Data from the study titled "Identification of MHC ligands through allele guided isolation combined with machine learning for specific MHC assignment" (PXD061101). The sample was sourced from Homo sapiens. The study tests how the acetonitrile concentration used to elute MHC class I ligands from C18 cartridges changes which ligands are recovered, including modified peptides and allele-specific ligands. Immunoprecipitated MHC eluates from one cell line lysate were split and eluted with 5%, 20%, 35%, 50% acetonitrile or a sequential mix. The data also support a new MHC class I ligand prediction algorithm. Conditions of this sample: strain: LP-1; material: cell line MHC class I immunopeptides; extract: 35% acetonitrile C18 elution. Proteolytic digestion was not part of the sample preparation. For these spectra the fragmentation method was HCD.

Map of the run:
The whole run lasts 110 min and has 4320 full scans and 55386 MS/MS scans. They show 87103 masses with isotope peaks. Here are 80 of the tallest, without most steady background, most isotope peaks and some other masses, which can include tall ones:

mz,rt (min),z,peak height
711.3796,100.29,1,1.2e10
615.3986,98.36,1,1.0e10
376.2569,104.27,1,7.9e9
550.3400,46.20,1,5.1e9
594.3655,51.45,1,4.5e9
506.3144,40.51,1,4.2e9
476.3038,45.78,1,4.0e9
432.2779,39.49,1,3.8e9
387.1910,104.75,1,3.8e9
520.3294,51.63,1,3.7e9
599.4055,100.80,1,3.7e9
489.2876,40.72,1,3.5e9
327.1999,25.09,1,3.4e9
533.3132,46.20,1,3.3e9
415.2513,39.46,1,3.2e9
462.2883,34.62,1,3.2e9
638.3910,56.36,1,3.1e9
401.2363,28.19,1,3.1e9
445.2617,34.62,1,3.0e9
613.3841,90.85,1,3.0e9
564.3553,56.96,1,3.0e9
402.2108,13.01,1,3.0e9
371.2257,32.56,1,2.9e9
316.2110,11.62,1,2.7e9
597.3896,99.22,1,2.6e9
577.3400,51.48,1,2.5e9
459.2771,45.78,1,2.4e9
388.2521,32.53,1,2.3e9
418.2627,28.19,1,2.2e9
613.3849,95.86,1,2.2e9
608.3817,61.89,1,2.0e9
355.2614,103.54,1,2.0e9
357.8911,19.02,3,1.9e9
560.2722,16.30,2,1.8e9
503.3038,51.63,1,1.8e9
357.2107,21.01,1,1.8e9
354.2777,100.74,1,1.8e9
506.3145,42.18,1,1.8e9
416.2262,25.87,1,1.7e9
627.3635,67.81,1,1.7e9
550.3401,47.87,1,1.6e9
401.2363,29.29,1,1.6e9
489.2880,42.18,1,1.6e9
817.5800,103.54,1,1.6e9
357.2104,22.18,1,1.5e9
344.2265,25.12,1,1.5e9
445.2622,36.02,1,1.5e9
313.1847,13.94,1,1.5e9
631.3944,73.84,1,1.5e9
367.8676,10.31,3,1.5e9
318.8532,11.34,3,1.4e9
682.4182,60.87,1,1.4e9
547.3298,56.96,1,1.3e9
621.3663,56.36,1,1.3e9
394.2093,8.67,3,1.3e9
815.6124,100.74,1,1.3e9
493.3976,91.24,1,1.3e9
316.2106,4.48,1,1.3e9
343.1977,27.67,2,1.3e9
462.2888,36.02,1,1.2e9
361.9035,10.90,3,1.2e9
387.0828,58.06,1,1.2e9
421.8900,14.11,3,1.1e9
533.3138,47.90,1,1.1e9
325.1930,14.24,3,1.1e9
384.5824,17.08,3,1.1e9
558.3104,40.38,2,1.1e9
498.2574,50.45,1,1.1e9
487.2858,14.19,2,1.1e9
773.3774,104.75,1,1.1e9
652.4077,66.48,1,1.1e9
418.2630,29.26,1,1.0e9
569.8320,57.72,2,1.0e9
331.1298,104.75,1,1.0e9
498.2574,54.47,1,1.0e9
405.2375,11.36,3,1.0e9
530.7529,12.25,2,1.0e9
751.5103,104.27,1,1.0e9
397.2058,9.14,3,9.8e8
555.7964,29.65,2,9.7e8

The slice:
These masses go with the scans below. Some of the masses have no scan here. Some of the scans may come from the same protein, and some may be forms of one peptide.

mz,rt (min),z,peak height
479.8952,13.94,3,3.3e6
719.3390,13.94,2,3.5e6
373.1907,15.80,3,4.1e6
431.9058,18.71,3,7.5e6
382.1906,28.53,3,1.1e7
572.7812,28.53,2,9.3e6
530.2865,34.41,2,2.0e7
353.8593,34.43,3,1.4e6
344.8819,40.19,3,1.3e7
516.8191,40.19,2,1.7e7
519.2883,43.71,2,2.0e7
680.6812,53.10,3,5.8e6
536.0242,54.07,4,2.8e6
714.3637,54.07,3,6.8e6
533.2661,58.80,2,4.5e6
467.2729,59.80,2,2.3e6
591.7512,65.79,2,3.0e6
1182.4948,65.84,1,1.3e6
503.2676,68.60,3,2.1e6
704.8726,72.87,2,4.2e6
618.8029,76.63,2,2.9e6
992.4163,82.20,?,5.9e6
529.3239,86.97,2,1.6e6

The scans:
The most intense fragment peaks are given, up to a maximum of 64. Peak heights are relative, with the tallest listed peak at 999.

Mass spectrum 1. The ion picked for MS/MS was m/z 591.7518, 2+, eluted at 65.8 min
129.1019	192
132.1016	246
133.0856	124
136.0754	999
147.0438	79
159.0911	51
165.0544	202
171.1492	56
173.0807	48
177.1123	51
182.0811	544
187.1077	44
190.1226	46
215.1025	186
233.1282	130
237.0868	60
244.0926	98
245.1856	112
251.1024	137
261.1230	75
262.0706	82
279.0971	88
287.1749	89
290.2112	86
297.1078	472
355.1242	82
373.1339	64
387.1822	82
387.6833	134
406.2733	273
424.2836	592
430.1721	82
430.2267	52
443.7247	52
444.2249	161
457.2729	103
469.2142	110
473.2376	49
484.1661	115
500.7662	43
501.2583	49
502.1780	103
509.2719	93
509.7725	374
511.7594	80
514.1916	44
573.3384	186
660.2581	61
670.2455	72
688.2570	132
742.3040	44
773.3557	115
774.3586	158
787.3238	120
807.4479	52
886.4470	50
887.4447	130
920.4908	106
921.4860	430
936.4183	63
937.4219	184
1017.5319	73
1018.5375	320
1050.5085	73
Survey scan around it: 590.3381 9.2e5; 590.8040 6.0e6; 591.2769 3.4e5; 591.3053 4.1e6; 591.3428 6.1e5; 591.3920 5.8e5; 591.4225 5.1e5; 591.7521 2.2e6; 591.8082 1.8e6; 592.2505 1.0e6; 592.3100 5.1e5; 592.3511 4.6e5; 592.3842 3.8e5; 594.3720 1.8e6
Best hit: EENEWVVDY - 99%
Identified fragments: imm(Y) at 136.0754; y1 at 182.0811; y2 at 297.1078; b5 at 688.2570; b6 at 787.3238; b4-H2O at 484.1661; b4 at 502.1780; y2-H2O at 279.0971; b3-H2O at 355.1242; internal NEW at 430.1721; b5-H2O at 670.2455; b3 at 373.1339; a5 at 660.2581; imm(W) at 159.0911

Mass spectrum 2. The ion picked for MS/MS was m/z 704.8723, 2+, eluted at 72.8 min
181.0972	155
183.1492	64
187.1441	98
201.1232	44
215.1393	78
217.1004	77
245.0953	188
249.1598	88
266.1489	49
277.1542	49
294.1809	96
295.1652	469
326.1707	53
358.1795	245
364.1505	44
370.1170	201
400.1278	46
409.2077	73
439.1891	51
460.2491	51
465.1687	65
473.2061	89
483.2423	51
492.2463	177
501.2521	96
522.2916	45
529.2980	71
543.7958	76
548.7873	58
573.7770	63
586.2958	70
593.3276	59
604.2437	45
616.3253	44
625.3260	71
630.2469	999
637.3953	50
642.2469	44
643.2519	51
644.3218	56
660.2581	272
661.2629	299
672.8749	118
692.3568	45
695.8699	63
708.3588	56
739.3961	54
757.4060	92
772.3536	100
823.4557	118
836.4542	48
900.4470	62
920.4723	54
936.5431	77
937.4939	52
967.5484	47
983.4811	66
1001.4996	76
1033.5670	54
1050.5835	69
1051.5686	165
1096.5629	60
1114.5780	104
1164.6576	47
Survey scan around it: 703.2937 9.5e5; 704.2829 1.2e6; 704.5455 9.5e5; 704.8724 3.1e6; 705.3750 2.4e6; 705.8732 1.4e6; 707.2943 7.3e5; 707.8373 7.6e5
Best hit: M(+15.99)PIDLGEKTIYL - 99%
Identified fragments: y2 at 295.1652; b3 at 358.1795; b2 at 245.0953; b9-H2O 2+ at 492.2463; y9 at 1051.5686; b2-CH4SO at 181.0972; y7 at 823.4557; p-CH4SO 2+ at 672.8749; b10 at 1114.5780; b7 at 772.3536; b3-CH4SO at 294.1809; b9 2+ at 501.2521; b4 at 473.2061; a2 at 217.1004; y8 at 936.5431; b9 at 1001.4996; b4-CH4SO at 409.2077; b5 at 586.2958; b10-CH4SO at 1050.5835; b9-H2O at 983.4811; p-H2O 2+ at 695.8699; b8 at 900.4470; b10-H2O at 1096.5629; b10-H2O 2+ at 548.7873; b7-CH4SO at 708.3588; y9-H2O at 1033.5670; internal PID at 326.1707; b9-CH4SO at 937.4939; y5 at 637.3953; y2-H2O at 277.1542; b8-CH4SO at 836.4542; y10 at 1164.6576; b5-CH4SO at 522.2916

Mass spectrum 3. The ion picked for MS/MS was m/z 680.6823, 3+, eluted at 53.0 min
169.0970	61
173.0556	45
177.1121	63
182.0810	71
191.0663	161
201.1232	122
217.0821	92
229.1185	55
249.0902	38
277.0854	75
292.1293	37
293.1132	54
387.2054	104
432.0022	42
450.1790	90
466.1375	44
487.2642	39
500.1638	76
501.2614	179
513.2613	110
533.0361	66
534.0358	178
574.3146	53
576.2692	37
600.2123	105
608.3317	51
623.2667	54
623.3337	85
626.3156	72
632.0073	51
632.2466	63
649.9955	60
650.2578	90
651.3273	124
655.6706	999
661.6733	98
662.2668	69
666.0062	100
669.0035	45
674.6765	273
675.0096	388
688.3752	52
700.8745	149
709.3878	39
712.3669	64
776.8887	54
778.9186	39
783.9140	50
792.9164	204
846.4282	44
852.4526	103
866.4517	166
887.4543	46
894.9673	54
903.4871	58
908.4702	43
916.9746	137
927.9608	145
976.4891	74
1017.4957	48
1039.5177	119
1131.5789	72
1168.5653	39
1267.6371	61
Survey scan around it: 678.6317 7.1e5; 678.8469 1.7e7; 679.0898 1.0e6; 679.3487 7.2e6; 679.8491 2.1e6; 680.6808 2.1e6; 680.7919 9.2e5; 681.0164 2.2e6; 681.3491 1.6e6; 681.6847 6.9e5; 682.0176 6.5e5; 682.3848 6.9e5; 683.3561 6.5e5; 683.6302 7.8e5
Best hit: APYRERVEFLRPSFTDG - 99%
Identified fragments: p-NH3 3+ at 675.0096; p-H2O 3+ at 674.6765; b13-NH3 2+ at 792.9164; b8 2+ at 501.2614; b14-NH3 2+ at 866.4517; y2 at 191.0663; b11-NH3 2+ at 700.8745; y15-NH3 2+ at 927.9608; b15-NH3 2+ at 916.9746; internal VE-CO at 201.1232; y9 at 1039.5177; b6 2+ at 387.2054; internal TD at 217.0821; y16-NH3 2+ at 976.4891; y12 2+ at 712.3669; y11 at 1267.6371; b2 at 169.0970; internal VE at 229.1185; y6 at 623.2667; y13 2+ at 776.8887; y2-H2O at 173.0556; y14-NH3 2+ at 846.4282; b11 2+ at 709.3878; y10 at 1168.5653; y10-NH3 2+ at 576.2692

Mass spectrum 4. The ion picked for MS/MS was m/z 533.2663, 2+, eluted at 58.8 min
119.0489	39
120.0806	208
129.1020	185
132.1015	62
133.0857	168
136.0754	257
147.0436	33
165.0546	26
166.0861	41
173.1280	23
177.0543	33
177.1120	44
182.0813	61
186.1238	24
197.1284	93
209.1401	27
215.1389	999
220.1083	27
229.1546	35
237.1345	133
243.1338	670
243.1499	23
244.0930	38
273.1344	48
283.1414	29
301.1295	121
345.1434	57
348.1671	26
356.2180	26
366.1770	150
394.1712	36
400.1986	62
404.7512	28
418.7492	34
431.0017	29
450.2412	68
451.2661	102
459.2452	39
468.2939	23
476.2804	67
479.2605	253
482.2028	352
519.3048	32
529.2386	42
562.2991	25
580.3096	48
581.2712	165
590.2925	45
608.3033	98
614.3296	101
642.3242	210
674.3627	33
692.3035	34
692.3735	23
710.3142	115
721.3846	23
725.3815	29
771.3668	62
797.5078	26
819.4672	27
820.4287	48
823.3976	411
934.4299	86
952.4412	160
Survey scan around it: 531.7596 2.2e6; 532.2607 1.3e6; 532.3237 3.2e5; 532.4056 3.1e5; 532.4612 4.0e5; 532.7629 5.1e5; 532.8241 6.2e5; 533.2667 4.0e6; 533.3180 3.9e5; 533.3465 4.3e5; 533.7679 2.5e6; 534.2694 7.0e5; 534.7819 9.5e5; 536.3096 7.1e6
Best hit: LELEVHYY - 99%
Identified fragments: a2 at 215.1389; b2 at 243.1338; y6 at 823.3976; y3 at 482.2028; imm(Y) at 136.0754; internal LEVH at 479.2605; y4 at 581.2712; y7 at 952.4412; internal EVH at 366.1770; internal VH at 237.1345; internal HY at 301.1295; y5 at 710.3142; y7-H2O at 934.4299; internal VHY at 400.1986; y1 at 182.0813; y2 at 345.1434; internal HY-CO at 273.1344; internal EVHY at 529.2386; y5-H2O at 692.3035; internal VH-CO at 209.1401; b3 at 356.2180; internal EVH-H2O at 348.1671; b6 at 721.3846

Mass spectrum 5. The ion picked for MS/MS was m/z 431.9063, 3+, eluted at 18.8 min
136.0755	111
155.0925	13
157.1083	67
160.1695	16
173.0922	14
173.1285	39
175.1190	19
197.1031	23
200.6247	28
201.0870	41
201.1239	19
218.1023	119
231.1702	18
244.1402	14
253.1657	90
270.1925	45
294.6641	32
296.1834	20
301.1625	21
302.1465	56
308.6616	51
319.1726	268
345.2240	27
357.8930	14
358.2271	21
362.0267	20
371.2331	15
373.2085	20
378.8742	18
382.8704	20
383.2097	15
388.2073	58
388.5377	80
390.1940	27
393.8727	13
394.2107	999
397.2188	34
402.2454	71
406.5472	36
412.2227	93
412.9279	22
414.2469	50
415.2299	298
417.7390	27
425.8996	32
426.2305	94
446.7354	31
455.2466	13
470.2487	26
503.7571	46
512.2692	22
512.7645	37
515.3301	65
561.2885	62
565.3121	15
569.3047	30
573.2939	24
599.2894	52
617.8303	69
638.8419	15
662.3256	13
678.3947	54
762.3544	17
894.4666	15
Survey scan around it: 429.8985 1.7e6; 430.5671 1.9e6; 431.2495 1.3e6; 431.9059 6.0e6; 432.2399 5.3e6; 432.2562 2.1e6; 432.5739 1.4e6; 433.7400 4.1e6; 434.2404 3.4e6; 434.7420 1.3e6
Best hit: RSRSEYLNRL - 99%
Identified fragments: imm(Y) at 136.0755; p-NH3 3+ at 426.2305; y3 at 402.2454; y4 at 515.3301; y5 at 678.3947; b5-NH3 at 599.2894; b5 2+ at 308.6616; b8 2+ at 503.7571; y2-H2O at 270.1925; p-H2O 3+ at 425.8996; b7 2+ at 446.7354; y9 2+ at 569.3047; b3 2+ at 200.6247; b6 2+ at 390.1940; b4-NH3 at 470.2487; b9-NH3 2+ at 573.2939; b6-NH3 at 762.3544; y7 at 894.4666; b2 at 244.1402

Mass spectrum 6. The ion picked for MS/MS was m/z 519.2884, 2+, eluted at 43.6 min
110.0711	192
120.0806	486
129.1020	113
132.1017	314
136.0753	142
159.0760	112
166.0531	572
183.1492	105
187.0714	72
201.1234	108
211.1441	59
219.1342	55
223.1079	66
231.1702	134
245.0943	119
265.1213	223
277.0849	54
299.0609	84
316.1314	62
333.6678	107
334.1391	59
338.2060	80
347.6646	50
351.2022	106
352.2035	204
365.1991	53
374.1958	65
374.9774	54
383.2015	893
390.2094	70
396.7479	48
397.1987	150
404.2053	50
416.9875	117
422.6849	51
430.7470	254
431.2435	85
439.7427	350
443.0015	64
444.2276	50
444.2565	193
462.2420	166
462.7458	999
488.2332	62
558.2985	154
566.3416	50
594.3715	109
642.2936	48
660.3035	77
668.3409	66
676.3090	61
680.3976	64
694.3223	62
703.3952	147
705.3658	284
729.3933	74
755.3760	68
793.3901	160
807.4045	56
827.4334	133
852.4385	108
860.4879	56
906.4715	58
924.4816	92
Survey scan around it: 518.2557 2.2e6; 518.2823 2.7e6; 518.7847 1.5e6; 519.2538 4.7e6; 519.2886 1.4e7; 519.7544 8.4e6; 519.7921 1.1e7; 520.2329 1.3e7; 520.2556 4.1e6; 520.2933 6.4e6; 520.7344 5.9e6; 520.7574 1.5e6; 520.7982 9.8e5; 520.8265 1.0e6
Best hit: IPM(+15.99)AKSYVL - 99%
Identified fragments: y8 2+ at 462.7458; y1 at 132.1017; y8-CH4SO 2+ at 430.7470; imm(Y) at 136.0753; y2 at 231.1702; y7 at 827.4334; a2 at 183.1492; y8 at 924.4816; y6 at 680.3976; internal PM(+15.99)AKSY at 694.3223; internal PM(+15.99)A at 316.1314; b2 at 211.1441; b8 at 906.4715; b7 at 807.4045; y8-CH4SO at 860.4879; internal PM(+15.99)AK at 444.2276; b7 2+ at 404.2053

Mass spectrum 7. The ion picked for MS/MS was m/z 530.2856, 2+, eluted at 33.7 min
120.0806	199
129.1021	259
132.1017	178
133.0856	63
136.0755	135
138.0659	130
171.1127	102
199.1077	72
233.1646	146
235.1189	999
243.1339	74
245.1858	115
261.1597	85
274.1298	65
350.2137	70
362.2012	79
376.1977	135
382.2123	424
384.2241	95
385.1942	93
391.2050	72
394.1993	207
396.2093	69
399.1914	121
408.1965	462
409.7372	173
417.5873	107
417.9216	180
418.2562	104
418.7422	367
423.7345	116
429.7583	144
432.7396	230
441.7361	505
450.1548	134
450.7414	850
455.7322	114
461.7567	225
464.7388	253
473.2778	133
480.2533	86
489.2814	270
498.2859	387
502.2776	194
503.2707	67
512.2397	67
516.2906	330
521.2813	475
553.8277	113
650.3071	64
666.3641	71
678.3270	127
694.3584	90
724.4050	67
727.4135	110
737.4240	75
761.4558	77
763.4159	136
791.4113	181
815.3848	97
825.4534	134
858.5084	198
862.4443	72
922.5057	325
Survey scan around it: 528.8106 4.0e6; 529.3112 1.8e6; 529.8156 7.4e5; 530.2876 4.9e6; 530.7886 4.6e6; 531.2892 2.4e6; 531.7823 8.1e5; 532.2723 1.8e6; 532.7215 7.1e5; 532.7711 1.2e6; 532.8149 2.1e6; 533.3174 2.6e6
Best hit: HPTGKM(+15.99)FIL - 99%
Identified fragments: b2 at 235.1189; b5 at 521.2813; b7 2+ at 408.1965; p-CH4SO 2+ at 498.2859; y8 at 922.5057; b8 2+ at 464.7388; y8 2+ at 461.7567; imm(F) at 120.0806; y8-CH4SO at 858.5084; y1 at 132.1017; y8-CH4SO 2+ at 429.7583; y7 at 825.4534; internal PTGKM(+15.99)F at 678.3270; b7-H2O 2+ at 399.1914; y2 at 245.1858; b8-H2O 2+ at 455.7322; b7 at 815.3848; internal PTGK at 384.2241; y7-CH4SO at 761.4558; y6 at 724.4050; b5-H2O at 503.2707; b6-H2O at 650.3071

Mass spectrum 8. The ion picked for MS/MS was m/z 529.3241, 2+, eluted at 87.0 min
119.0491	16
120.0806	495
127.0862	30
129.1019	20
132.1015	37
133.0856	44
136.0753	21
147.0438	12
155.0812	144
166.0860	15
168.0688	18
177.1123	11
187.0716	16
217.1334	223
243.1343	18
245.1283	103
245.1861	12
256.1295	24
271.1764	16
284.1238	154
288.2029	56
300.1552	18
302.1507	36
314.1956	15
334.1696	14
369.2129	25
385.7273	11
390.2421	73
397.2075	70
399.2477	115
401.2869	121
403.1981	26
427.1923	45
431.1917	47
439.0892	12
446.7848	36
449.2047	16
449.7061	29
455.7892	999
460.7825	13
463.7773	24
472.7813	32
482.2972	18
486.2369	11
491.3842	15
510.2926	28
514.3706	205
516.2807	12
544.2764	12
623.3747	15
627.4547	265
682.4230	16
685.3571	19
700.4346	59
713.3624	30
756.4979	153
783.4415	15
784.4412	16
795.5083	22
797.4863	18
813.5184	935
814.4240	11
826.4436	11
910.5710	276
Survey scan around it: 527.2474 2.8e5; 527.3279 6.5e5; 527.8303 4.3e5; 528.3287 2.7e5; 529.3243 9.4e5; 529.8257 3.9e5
Best hit: FPGELLLRL - 99%
Identified fragments: y8 2+ at 455.7892; y7 at 813.5184; imm(F) at 120.0806; y8 at 910.5710; y5 at 627.4547; a2 at 217.1334; y4 at 514.3706; internal PGE at 284.1238; y6 at 756.4979; internal PG at 155.0812; y3 at 401.2869; b2 at 245.1283; internal PGEL at 397.2075; y2 at 288.2029; b4 at 431.1917; y1 at 132.1015; y8-H2O 2+ at 446.7848; b3 at 302.1507; internal PG-CO at 127.0862; internal PGELL at 510.2926; a4 at 403.1981; b8 2+ at 463.7773; y7-H2O at 795.5083; internal EL at 243.1343; internal GEL at 300.1552; internal GE at 187.0716; y2-NH3 at 271.1764; internal PGELLL at 623.3747; a5 at 516.2807; b5 at 544.2764

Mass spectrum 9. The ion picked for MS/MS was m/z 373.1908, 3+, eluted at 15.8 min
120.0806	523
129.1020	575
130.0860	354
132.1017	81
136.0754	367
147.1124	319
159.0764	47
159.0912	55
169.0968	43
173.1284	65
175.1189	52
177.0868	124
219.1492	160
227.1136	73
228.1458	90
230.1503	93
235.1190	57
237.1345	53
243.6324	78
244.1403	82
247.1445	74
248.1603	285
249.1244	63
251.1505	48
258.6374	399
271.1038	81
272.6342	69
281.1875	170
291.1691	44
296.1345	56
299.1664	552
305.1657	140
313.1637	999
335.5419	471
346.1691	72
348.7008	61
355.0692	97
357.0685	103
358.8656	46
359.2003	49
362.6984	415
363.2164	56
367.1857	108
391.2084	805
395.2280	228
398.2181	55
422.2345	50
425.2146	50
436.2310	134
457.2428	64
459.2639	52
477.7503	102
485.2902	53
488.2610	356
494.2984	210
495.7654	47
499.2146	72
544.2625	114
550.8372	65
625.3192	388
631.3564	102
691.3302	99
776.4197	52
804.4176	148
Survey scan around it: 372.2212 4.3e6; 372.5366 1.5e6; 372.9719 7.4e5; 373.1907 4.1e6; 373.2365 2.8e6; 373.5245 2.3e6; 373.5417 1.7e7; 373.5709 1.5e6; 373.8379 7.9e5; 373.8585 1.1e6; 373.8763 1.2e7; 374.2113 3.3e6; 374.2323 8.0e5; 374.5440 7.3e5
Best hit: SRYHFLHSA - 75% or none of these - 25%
Identified fragments: imm(F) at 120.0806; imm(Y) at 136.0754; b6 at 804.4176; y2 at 177.0868; b4 at 544.2625; p-H2O 3+ at 367.1857; b5 at 691.3302; b2 at 244.1403; b2-NH3 at 227.1136; b5 2+ at 346.1691; b4 2+ at 272.6342; y3-H2O at 296.1345; a6 at 776.4197; y2-H2O at 159.0764

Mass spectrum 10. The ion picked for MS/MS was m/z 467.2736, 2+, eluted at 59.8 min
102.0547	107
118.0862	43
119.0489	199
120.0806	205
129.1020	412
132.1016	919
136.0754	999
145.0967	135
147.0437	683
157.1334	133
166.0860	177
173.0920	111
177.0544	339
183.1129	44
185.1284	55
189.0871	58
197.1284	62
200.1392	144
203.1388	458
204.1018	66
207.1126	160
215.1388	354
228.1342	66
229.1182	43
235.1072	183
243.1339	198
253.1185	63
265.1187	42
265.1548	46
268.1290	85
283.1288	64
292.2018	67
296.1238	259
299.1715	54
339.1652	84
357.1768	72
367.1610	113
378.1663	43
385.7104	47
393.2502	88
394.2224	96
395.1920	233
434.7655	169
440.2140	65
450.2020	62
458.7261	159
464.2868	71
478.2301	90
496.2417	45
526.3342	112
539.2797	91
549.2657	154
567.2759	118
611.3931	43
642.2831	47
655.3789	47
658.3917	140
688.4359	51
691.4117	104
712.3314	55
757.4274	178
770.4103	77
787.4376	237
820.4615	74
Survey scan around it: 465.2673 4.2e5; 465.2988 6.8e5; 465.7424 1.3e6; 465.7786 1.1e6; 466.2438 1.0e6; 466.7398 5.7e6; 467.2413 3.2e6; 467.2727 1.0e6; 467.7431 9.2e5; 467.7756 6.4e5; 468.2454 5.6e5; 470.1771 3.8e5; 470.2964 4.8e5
Best hit: LENLAKVF - 60% or LENIKGIF - 25%
Identified fragments, assuming the first: a2 at 215.1388; imm(F) at 120.0806; b2 at 243.1339; y1 at 166.0860; imm(E) at 102.0547; y6 at 691.4117; y3 at 393.2502; b3-H2O at 339.1652; y7 at 820.4615; b3 at 357.1768; y4 at 464.2868; y2 at 265.1548

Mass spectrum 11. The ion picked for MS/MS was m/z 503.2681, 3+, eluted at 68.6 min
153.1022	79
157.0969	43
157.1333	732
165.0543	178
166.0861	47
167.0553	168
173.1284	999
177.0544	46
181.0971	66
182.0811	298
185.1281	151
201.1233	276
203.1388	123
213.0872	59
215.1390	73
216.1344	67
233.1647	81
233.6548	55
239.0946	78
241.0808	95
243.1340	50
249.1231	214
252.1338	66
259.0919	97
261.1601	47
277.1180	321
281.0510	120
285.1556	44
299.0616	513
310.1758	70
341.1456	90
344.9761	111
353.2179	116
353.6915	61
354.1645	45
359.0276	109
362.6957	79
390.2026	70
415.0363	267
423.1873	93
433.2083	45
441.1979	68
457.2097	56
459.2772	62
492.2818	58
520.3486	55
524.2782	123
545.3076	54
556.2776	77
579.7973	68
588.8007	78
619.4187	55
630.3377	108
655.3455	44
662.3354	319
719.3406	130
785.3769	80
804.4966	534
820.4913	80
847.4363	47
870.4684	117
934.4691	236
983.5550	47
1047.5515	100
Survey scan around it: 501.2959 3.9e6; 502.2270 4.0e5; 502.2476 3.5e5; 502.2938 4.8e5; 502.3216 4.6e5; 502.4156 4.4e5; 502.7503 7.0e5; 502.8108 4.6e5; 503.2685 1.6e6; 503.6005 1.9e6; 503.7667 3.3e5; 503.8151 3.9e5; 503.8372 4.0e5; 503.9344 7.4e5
Best hit: ALFEISKYVM(+15.99)YK - 99%
Identified fragments: a2 at 157.1333; y10 2+ at 662.3354; y7 at 934.4691; b2 at 185.1281; y5 at 719.3406; y8 2+ at 524.2782; y7-CH4SO at 870.4684; y10-CH4SO 2+ at 630.3377; y8 at 1047.5515; y9 2+ at 588.8007; y4 at 556.2776; internal LFE at 390.2026; y2 at 310.1758; y9-H2O 2+ at 579.7973; y4-CH4SO at 492.2818; y3 at 457.2097; y6 at 847.4363; y8-CH4SO at 983.5550; y5-CH4SO at 655.3455

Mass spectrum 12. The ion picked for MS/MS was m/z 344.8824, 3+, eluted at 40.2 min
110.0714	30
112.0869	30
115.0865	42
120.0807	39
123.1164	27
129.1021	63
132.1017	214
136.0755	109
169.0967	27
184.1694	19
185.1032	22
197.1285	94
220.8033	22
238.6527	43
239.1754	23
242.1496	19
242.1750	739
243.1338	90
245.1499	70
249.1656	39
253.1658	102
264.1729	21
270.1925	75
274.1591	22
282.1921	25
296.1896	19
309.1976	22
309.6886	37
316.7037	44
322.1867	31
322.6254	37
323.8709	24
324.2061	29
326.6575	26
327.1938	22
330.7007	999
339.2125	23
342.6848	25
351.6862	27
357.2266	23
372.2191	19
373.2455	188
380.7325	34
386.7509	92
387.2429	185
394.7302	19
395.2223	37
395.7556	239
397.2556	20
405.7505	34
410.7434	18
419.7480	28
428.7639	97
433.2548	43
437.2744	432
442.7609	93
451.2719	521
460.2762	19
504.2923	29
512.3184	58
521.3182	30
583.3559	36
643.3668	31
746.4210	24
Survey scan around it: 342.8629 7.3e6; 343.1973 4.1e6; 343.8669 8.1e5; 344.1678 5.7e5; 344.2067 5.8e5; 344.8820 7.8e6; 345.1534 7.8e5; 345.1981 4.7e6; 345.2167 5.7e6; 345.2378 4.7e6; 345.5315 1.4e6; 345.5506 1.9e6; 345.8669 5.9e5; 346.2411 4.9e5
Best hit: IRYARIQL - 99%
Identified fragments: b5 2+ at 330.7007; b7 2+ at 451.2719; y1 at 132.1017; y3 at 373.2455; b6 2+ at 387.2429; imm(Y) at 136.0755; b2-NH3 at 253.1658; b7-NH3 2+ at 442.7609; y2-NH3 at 243.1338; b2 at 270.1925; y4-NH3 at 512.3184; b3 at 433.2548; y5-NH3 at 583.3559; b5-NH3 at 643.3668; b5-NH3 2+ at 322.1867; imm(R-NH3) at 112.0869; b4 at 504.2923; y6-NH3 at 746.4210; y2-H2O at 242.1496; y7 2+ at 460.2762

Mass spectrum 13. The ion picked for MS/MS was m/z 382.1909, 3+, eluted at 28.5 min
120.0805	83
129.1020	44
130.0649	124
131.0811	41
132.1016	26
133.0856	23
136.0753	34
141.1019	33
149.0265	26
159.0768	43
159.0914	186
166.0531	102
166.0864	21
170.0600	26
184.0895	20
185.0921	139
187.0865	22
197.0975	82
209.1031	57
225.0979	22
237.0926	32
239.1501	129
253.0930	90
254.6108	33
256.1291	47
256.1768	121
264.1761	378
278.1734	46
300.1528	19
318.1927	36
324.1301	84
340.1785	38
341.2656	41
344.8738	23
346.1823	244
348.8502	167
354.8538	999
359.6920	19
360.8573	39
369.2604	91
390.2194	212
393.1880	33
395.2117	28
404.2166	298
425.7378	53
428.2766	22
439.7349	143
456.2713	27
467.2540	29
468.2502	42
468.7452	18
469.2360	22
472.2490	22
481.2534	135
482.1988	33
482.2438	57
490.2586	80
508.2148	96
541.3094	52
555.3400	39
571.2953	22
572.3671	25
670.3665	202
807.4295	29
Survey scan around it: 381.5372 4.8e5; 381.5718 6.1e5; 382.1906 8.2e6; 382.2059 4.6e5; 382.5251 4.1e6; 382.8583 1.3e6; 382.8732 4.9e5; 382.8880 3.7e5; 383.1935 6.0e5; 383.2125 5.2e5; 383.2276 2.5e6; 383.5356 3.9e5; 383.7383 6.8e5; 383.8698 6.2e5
Best hit: VRLWDHATM(+15.99) - 99%
Identified fragments: b6 2+ at 404.2166; b5 at 670.3665; imm(W) at 159.0914; b7 2+ at 439.7349; b8-H2O 2+ at 481.2534; b2-NH3 at 239.1501; b2 at 256.1768; y1 at 166.0531; b3 at 369.2604; internal DHA at 324.1301; b2-NH3 2+ at 120.0805; b8 2+ at 490.2586; b4 2+ at 278.1734; a3 at 341.2656; p-CH4SO 3+ at 360.8573; b4 at 555.3400; b6 at 807.4295; b6-H2O 2+ at 395.2117; internal RLW at 456.2713; internal RLWD at 571.2953

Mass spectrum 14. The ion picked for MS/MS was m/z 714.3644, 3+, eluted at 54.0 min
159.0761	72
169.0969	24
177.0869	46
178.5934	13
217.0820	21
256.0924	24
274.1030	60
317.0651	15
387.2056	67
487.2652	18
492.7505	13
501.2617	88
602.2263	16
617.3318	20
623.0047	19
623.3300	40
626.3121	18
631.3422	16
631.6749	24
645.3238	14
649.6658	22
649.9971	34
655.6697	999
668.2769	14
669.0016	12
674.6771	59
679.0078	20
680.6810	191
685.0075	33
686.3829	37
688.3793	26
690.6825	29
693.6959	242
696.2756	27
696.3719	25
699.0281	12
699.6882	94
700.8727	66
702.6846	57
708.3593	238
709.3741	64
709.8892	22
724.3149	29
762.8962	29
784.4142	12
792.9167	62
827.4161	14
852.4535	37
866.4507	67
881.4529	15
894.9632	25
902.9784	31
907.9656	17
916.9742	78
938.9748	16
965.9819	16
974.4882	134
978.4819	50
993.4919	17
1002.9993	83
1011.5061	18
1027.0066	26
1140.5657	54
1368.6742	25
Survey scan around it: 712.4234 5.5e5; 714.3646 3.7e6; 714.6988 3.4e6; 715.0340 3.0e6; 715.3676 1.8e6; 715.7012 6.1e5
Against scan 3, the neutral mass is about 101.05 Da heavier. Shared peaks include scan 3's b2, b6 2+ and b8 2+. Shifted by that mass, divided by the ion's charge: scan 3's y6 to 724.3149 (y7 here), y9 to 1140.5657 (y10 here), y11 to 1368.6742 (y12 here), y12 2+ to 762.8962 (y13 2+ here), y13 2+ to 827.4161 (y14 2+ here).
Best hit: APYRERVEFLRPSFTDGT - 99%
Identified fragments: p-H2O 3+ at 708.3593; b16-NH3 2+ at 974.4882; b8 2+ at 501.2617; b17-NH3 2+ at 1002.9993; b15-NH3 2+ at 916.9742; y2-H2O at 159.0761; b14-NH3 2+ at 866.4507; b6 2+ at 387.2056; b11-NH3 2+ at 700.8727; b13-NH3 2+ at 792.9167; y3-H2O at 274.1030; y10 at 1140.5657; y16-NH3 2+ at 978.4819; y2 at 177.0869; y17 3+ at 690.6825; y13 2+ at 762.8962; y7 at 724.3149; y17-NH3 2+ at 1027.0066; y12 at 1368.6742; b2 at 169.0969; b17 2+ at 1011.5061; y9 at 993.4919; b10 2+ at 631.3422; y14 2+ at 827.4161; b8-NH3 2+ at 492.7505

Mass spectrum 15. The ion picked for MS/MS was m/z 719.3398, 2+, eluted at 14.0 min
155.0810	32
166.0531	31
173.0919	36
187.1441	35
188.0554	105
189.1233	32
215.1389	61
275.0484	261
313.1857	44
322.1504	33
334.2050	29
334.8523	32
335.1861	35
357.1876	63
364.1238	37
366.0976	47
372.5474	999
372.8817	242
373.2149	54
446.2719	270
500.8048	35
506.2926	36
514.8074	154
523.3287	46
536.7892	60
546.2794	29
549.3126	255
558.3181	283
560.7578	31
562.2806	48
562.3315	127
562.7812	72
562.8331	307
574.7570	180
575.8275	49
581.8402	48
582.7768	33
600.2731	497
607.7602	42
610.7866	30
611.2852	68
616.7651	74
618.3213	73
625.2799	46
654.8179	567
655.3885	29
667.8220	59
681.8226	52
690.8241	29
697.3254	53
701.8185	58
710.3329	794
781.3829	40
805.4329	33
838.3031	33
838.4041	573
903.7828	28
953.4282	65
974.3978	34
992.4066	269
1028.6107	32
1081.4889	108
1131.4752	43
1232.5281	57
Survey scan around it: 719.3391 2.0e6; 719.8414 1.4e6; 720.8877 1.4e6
Best hit: EARQDGYGDRTLG - 99%
Identified fragments: p-H2O 2+ at 710.3329; y8 at 838.4041; y12 2+ at 654.8179; b5 at 600.2731; y4 at 446.2719; b9 at 992.4066; b10 2+ at 574.7570; y10 at 1081.4889; b11-NH3 2+ at 616.7651; y6 at 618.3213; y9 at 953.4282; b3 at 357.1876; internal TL at 215.1389; b11-NH3 at 1232.5281; b12 2+ at 681.8226; b11 2+ at 625.2799; b10-NH3 at 1131.4752; y7 at 781.3829; a2 at 173.0919; internal TL-CO at 187.1441; b9-H2O at 974.3978; y2 at 189.1233; y11-NH3 2+ at 610.7866

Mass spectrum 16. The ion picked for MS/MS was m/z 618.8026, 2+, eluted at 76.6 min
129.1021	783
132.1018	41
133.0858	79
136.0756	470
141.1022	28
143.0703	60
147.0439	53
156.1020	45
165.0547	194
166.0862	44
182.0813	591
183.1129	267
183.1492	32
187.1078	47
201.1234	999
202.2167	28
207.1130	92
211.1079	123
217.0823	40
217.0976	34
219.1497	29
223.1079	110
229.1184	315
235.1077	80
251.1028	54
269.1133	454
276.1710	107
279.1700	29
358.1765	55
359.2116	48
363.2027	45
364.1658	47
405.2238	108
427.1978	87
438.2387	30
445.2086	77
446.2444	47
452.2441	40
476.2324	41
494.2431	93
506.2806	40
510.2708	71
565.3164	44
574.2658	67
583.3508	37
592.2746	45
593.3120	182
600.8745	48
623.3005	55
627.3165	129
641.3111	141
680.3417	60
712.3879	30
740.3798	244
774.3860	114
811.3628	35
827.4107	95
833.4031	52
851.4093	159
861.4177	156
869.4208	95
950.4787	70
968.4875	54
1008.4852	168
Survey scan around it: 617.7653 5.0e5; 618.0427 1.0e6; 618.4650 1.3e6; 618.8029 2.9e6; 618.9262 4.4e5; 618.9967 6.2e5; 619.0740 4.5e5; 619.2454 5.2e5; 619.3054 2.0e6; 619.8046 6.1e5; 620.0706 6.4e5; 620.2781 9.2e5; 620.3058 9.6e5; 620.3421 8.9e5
Best hit: EVFSFKMVSY - 99%
Identified fragments: a2 at 201.1234; y1 at 182.0813; imm(Y) at 136.0756; y2 at 269.1133; b2 at 229.1184; y8 at 1008.4852; b7-H2O at 851.4093; y7 at 861.4177; y5 at 627.3165; b2-H2O at 211.1079; y6 at 774.3860; internal FK at 276.1710; b7 at 869.4208; internal SFKM at 494.2431; internal FS-CO at 207.1130; internal FS at 235.1077; b4-H2O at 445.2086; internal FSFK at 510.2708; b8-H2O at 950.4787; b3-H2O at 358.1765; b8 at 968.4875; y2-H2O at 251.1028; internal KMV at 359.2116; internal KMVS at 446.2444; internal VS at 187.1078; internal SFK at 363.2027; b5-H2O at 592.2746; b8-NH3 2+ at 476.2324; internal FKMV at 506.2806; internal FS-H2O at 217.0976

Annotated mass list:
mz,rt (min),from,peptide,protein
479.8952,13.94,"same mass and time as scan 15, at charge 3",EARQDGYGDRTLG,NECTIN1
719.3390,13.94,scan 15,EARQDGYGDRTLG,NECTIN1
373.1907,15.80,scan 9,SRYHFLHSA (uncertain),"GET4, if the peptide is right"
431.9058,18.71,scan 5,RSRSEYLNRL,NOP2
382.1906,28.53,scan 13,VRLWDHATM(+15.99),STRAP
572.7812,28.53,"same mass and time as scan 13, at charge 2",VRLWDHATM(+15.99),STRAP
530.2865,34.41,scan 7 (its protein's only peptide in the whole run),HPTGKM(+15.99)FIL,RPA3 (rests on one peptide)
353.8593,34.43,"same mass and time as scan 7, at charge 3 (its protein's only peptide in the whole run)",HPTGKM(+15.99)FIL,RPA3 (rests on one peptide)
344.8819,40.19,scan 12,IRYARIQL,RSBN1L (or a close relative)
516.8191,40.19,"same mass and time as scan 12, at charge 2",IRYARIQL,RSBN1L (or a close relative)
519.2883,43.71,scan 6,IPM(+15.99)AKSYVL,VPS13A
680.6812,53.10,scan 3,APYRERVEFLRPSFTDG,NECTIN1
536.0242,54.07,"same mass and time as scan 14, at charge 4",APYRERVEFLRPSFTDGT,NECTIN1
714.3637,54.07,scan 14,APYRERVEFLRPSFTDGT,NECTIN1
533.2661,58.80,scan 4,LELEVHYY,VPS13A
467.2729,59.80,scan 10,LENLAKVF (uncertain),"GET4, if the peptide is right"
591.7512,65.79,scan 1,EENEWVVDY,NOP2
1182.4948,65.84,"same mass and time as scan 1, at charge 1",EENEWVVDY,NOP2
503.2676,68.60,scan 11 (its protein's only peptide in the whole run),ALFEISKYVM(+15.99)YK,CAV2 (rests on one peptide)
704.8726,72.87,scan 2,M(+15.99)PIDLGEKTIYL,VPS13A
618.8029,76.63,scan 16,EVFSFKMVSY,VPS13A
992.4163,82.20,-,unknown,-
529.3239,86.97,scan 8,FPGELLLRL,SLC1A5

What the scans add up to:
- Scans 1 and 5: 2 peptides of 28S rRNA (cytosine(4447)-C(5))-methyltransferase (NOP2, P46087). These scans cover residues 261-270 and 522-530 of its 812 residues.
- Scans 2, 4, 6 and 16: 4 peptides of Intermembrane lipid transfer protein VPS13A (VPS13A, Q96RL7). These scans cover residues 1121-1130, 1768-1775, 1901-1909 and 2477-2488 of its 3174 residues.
- Scans 3, 14 and 15: 3 peptides of Nectin-1 (NECTIN1, Q15223). These scans cover residues 91-108 and 475-487 of its 517 residues.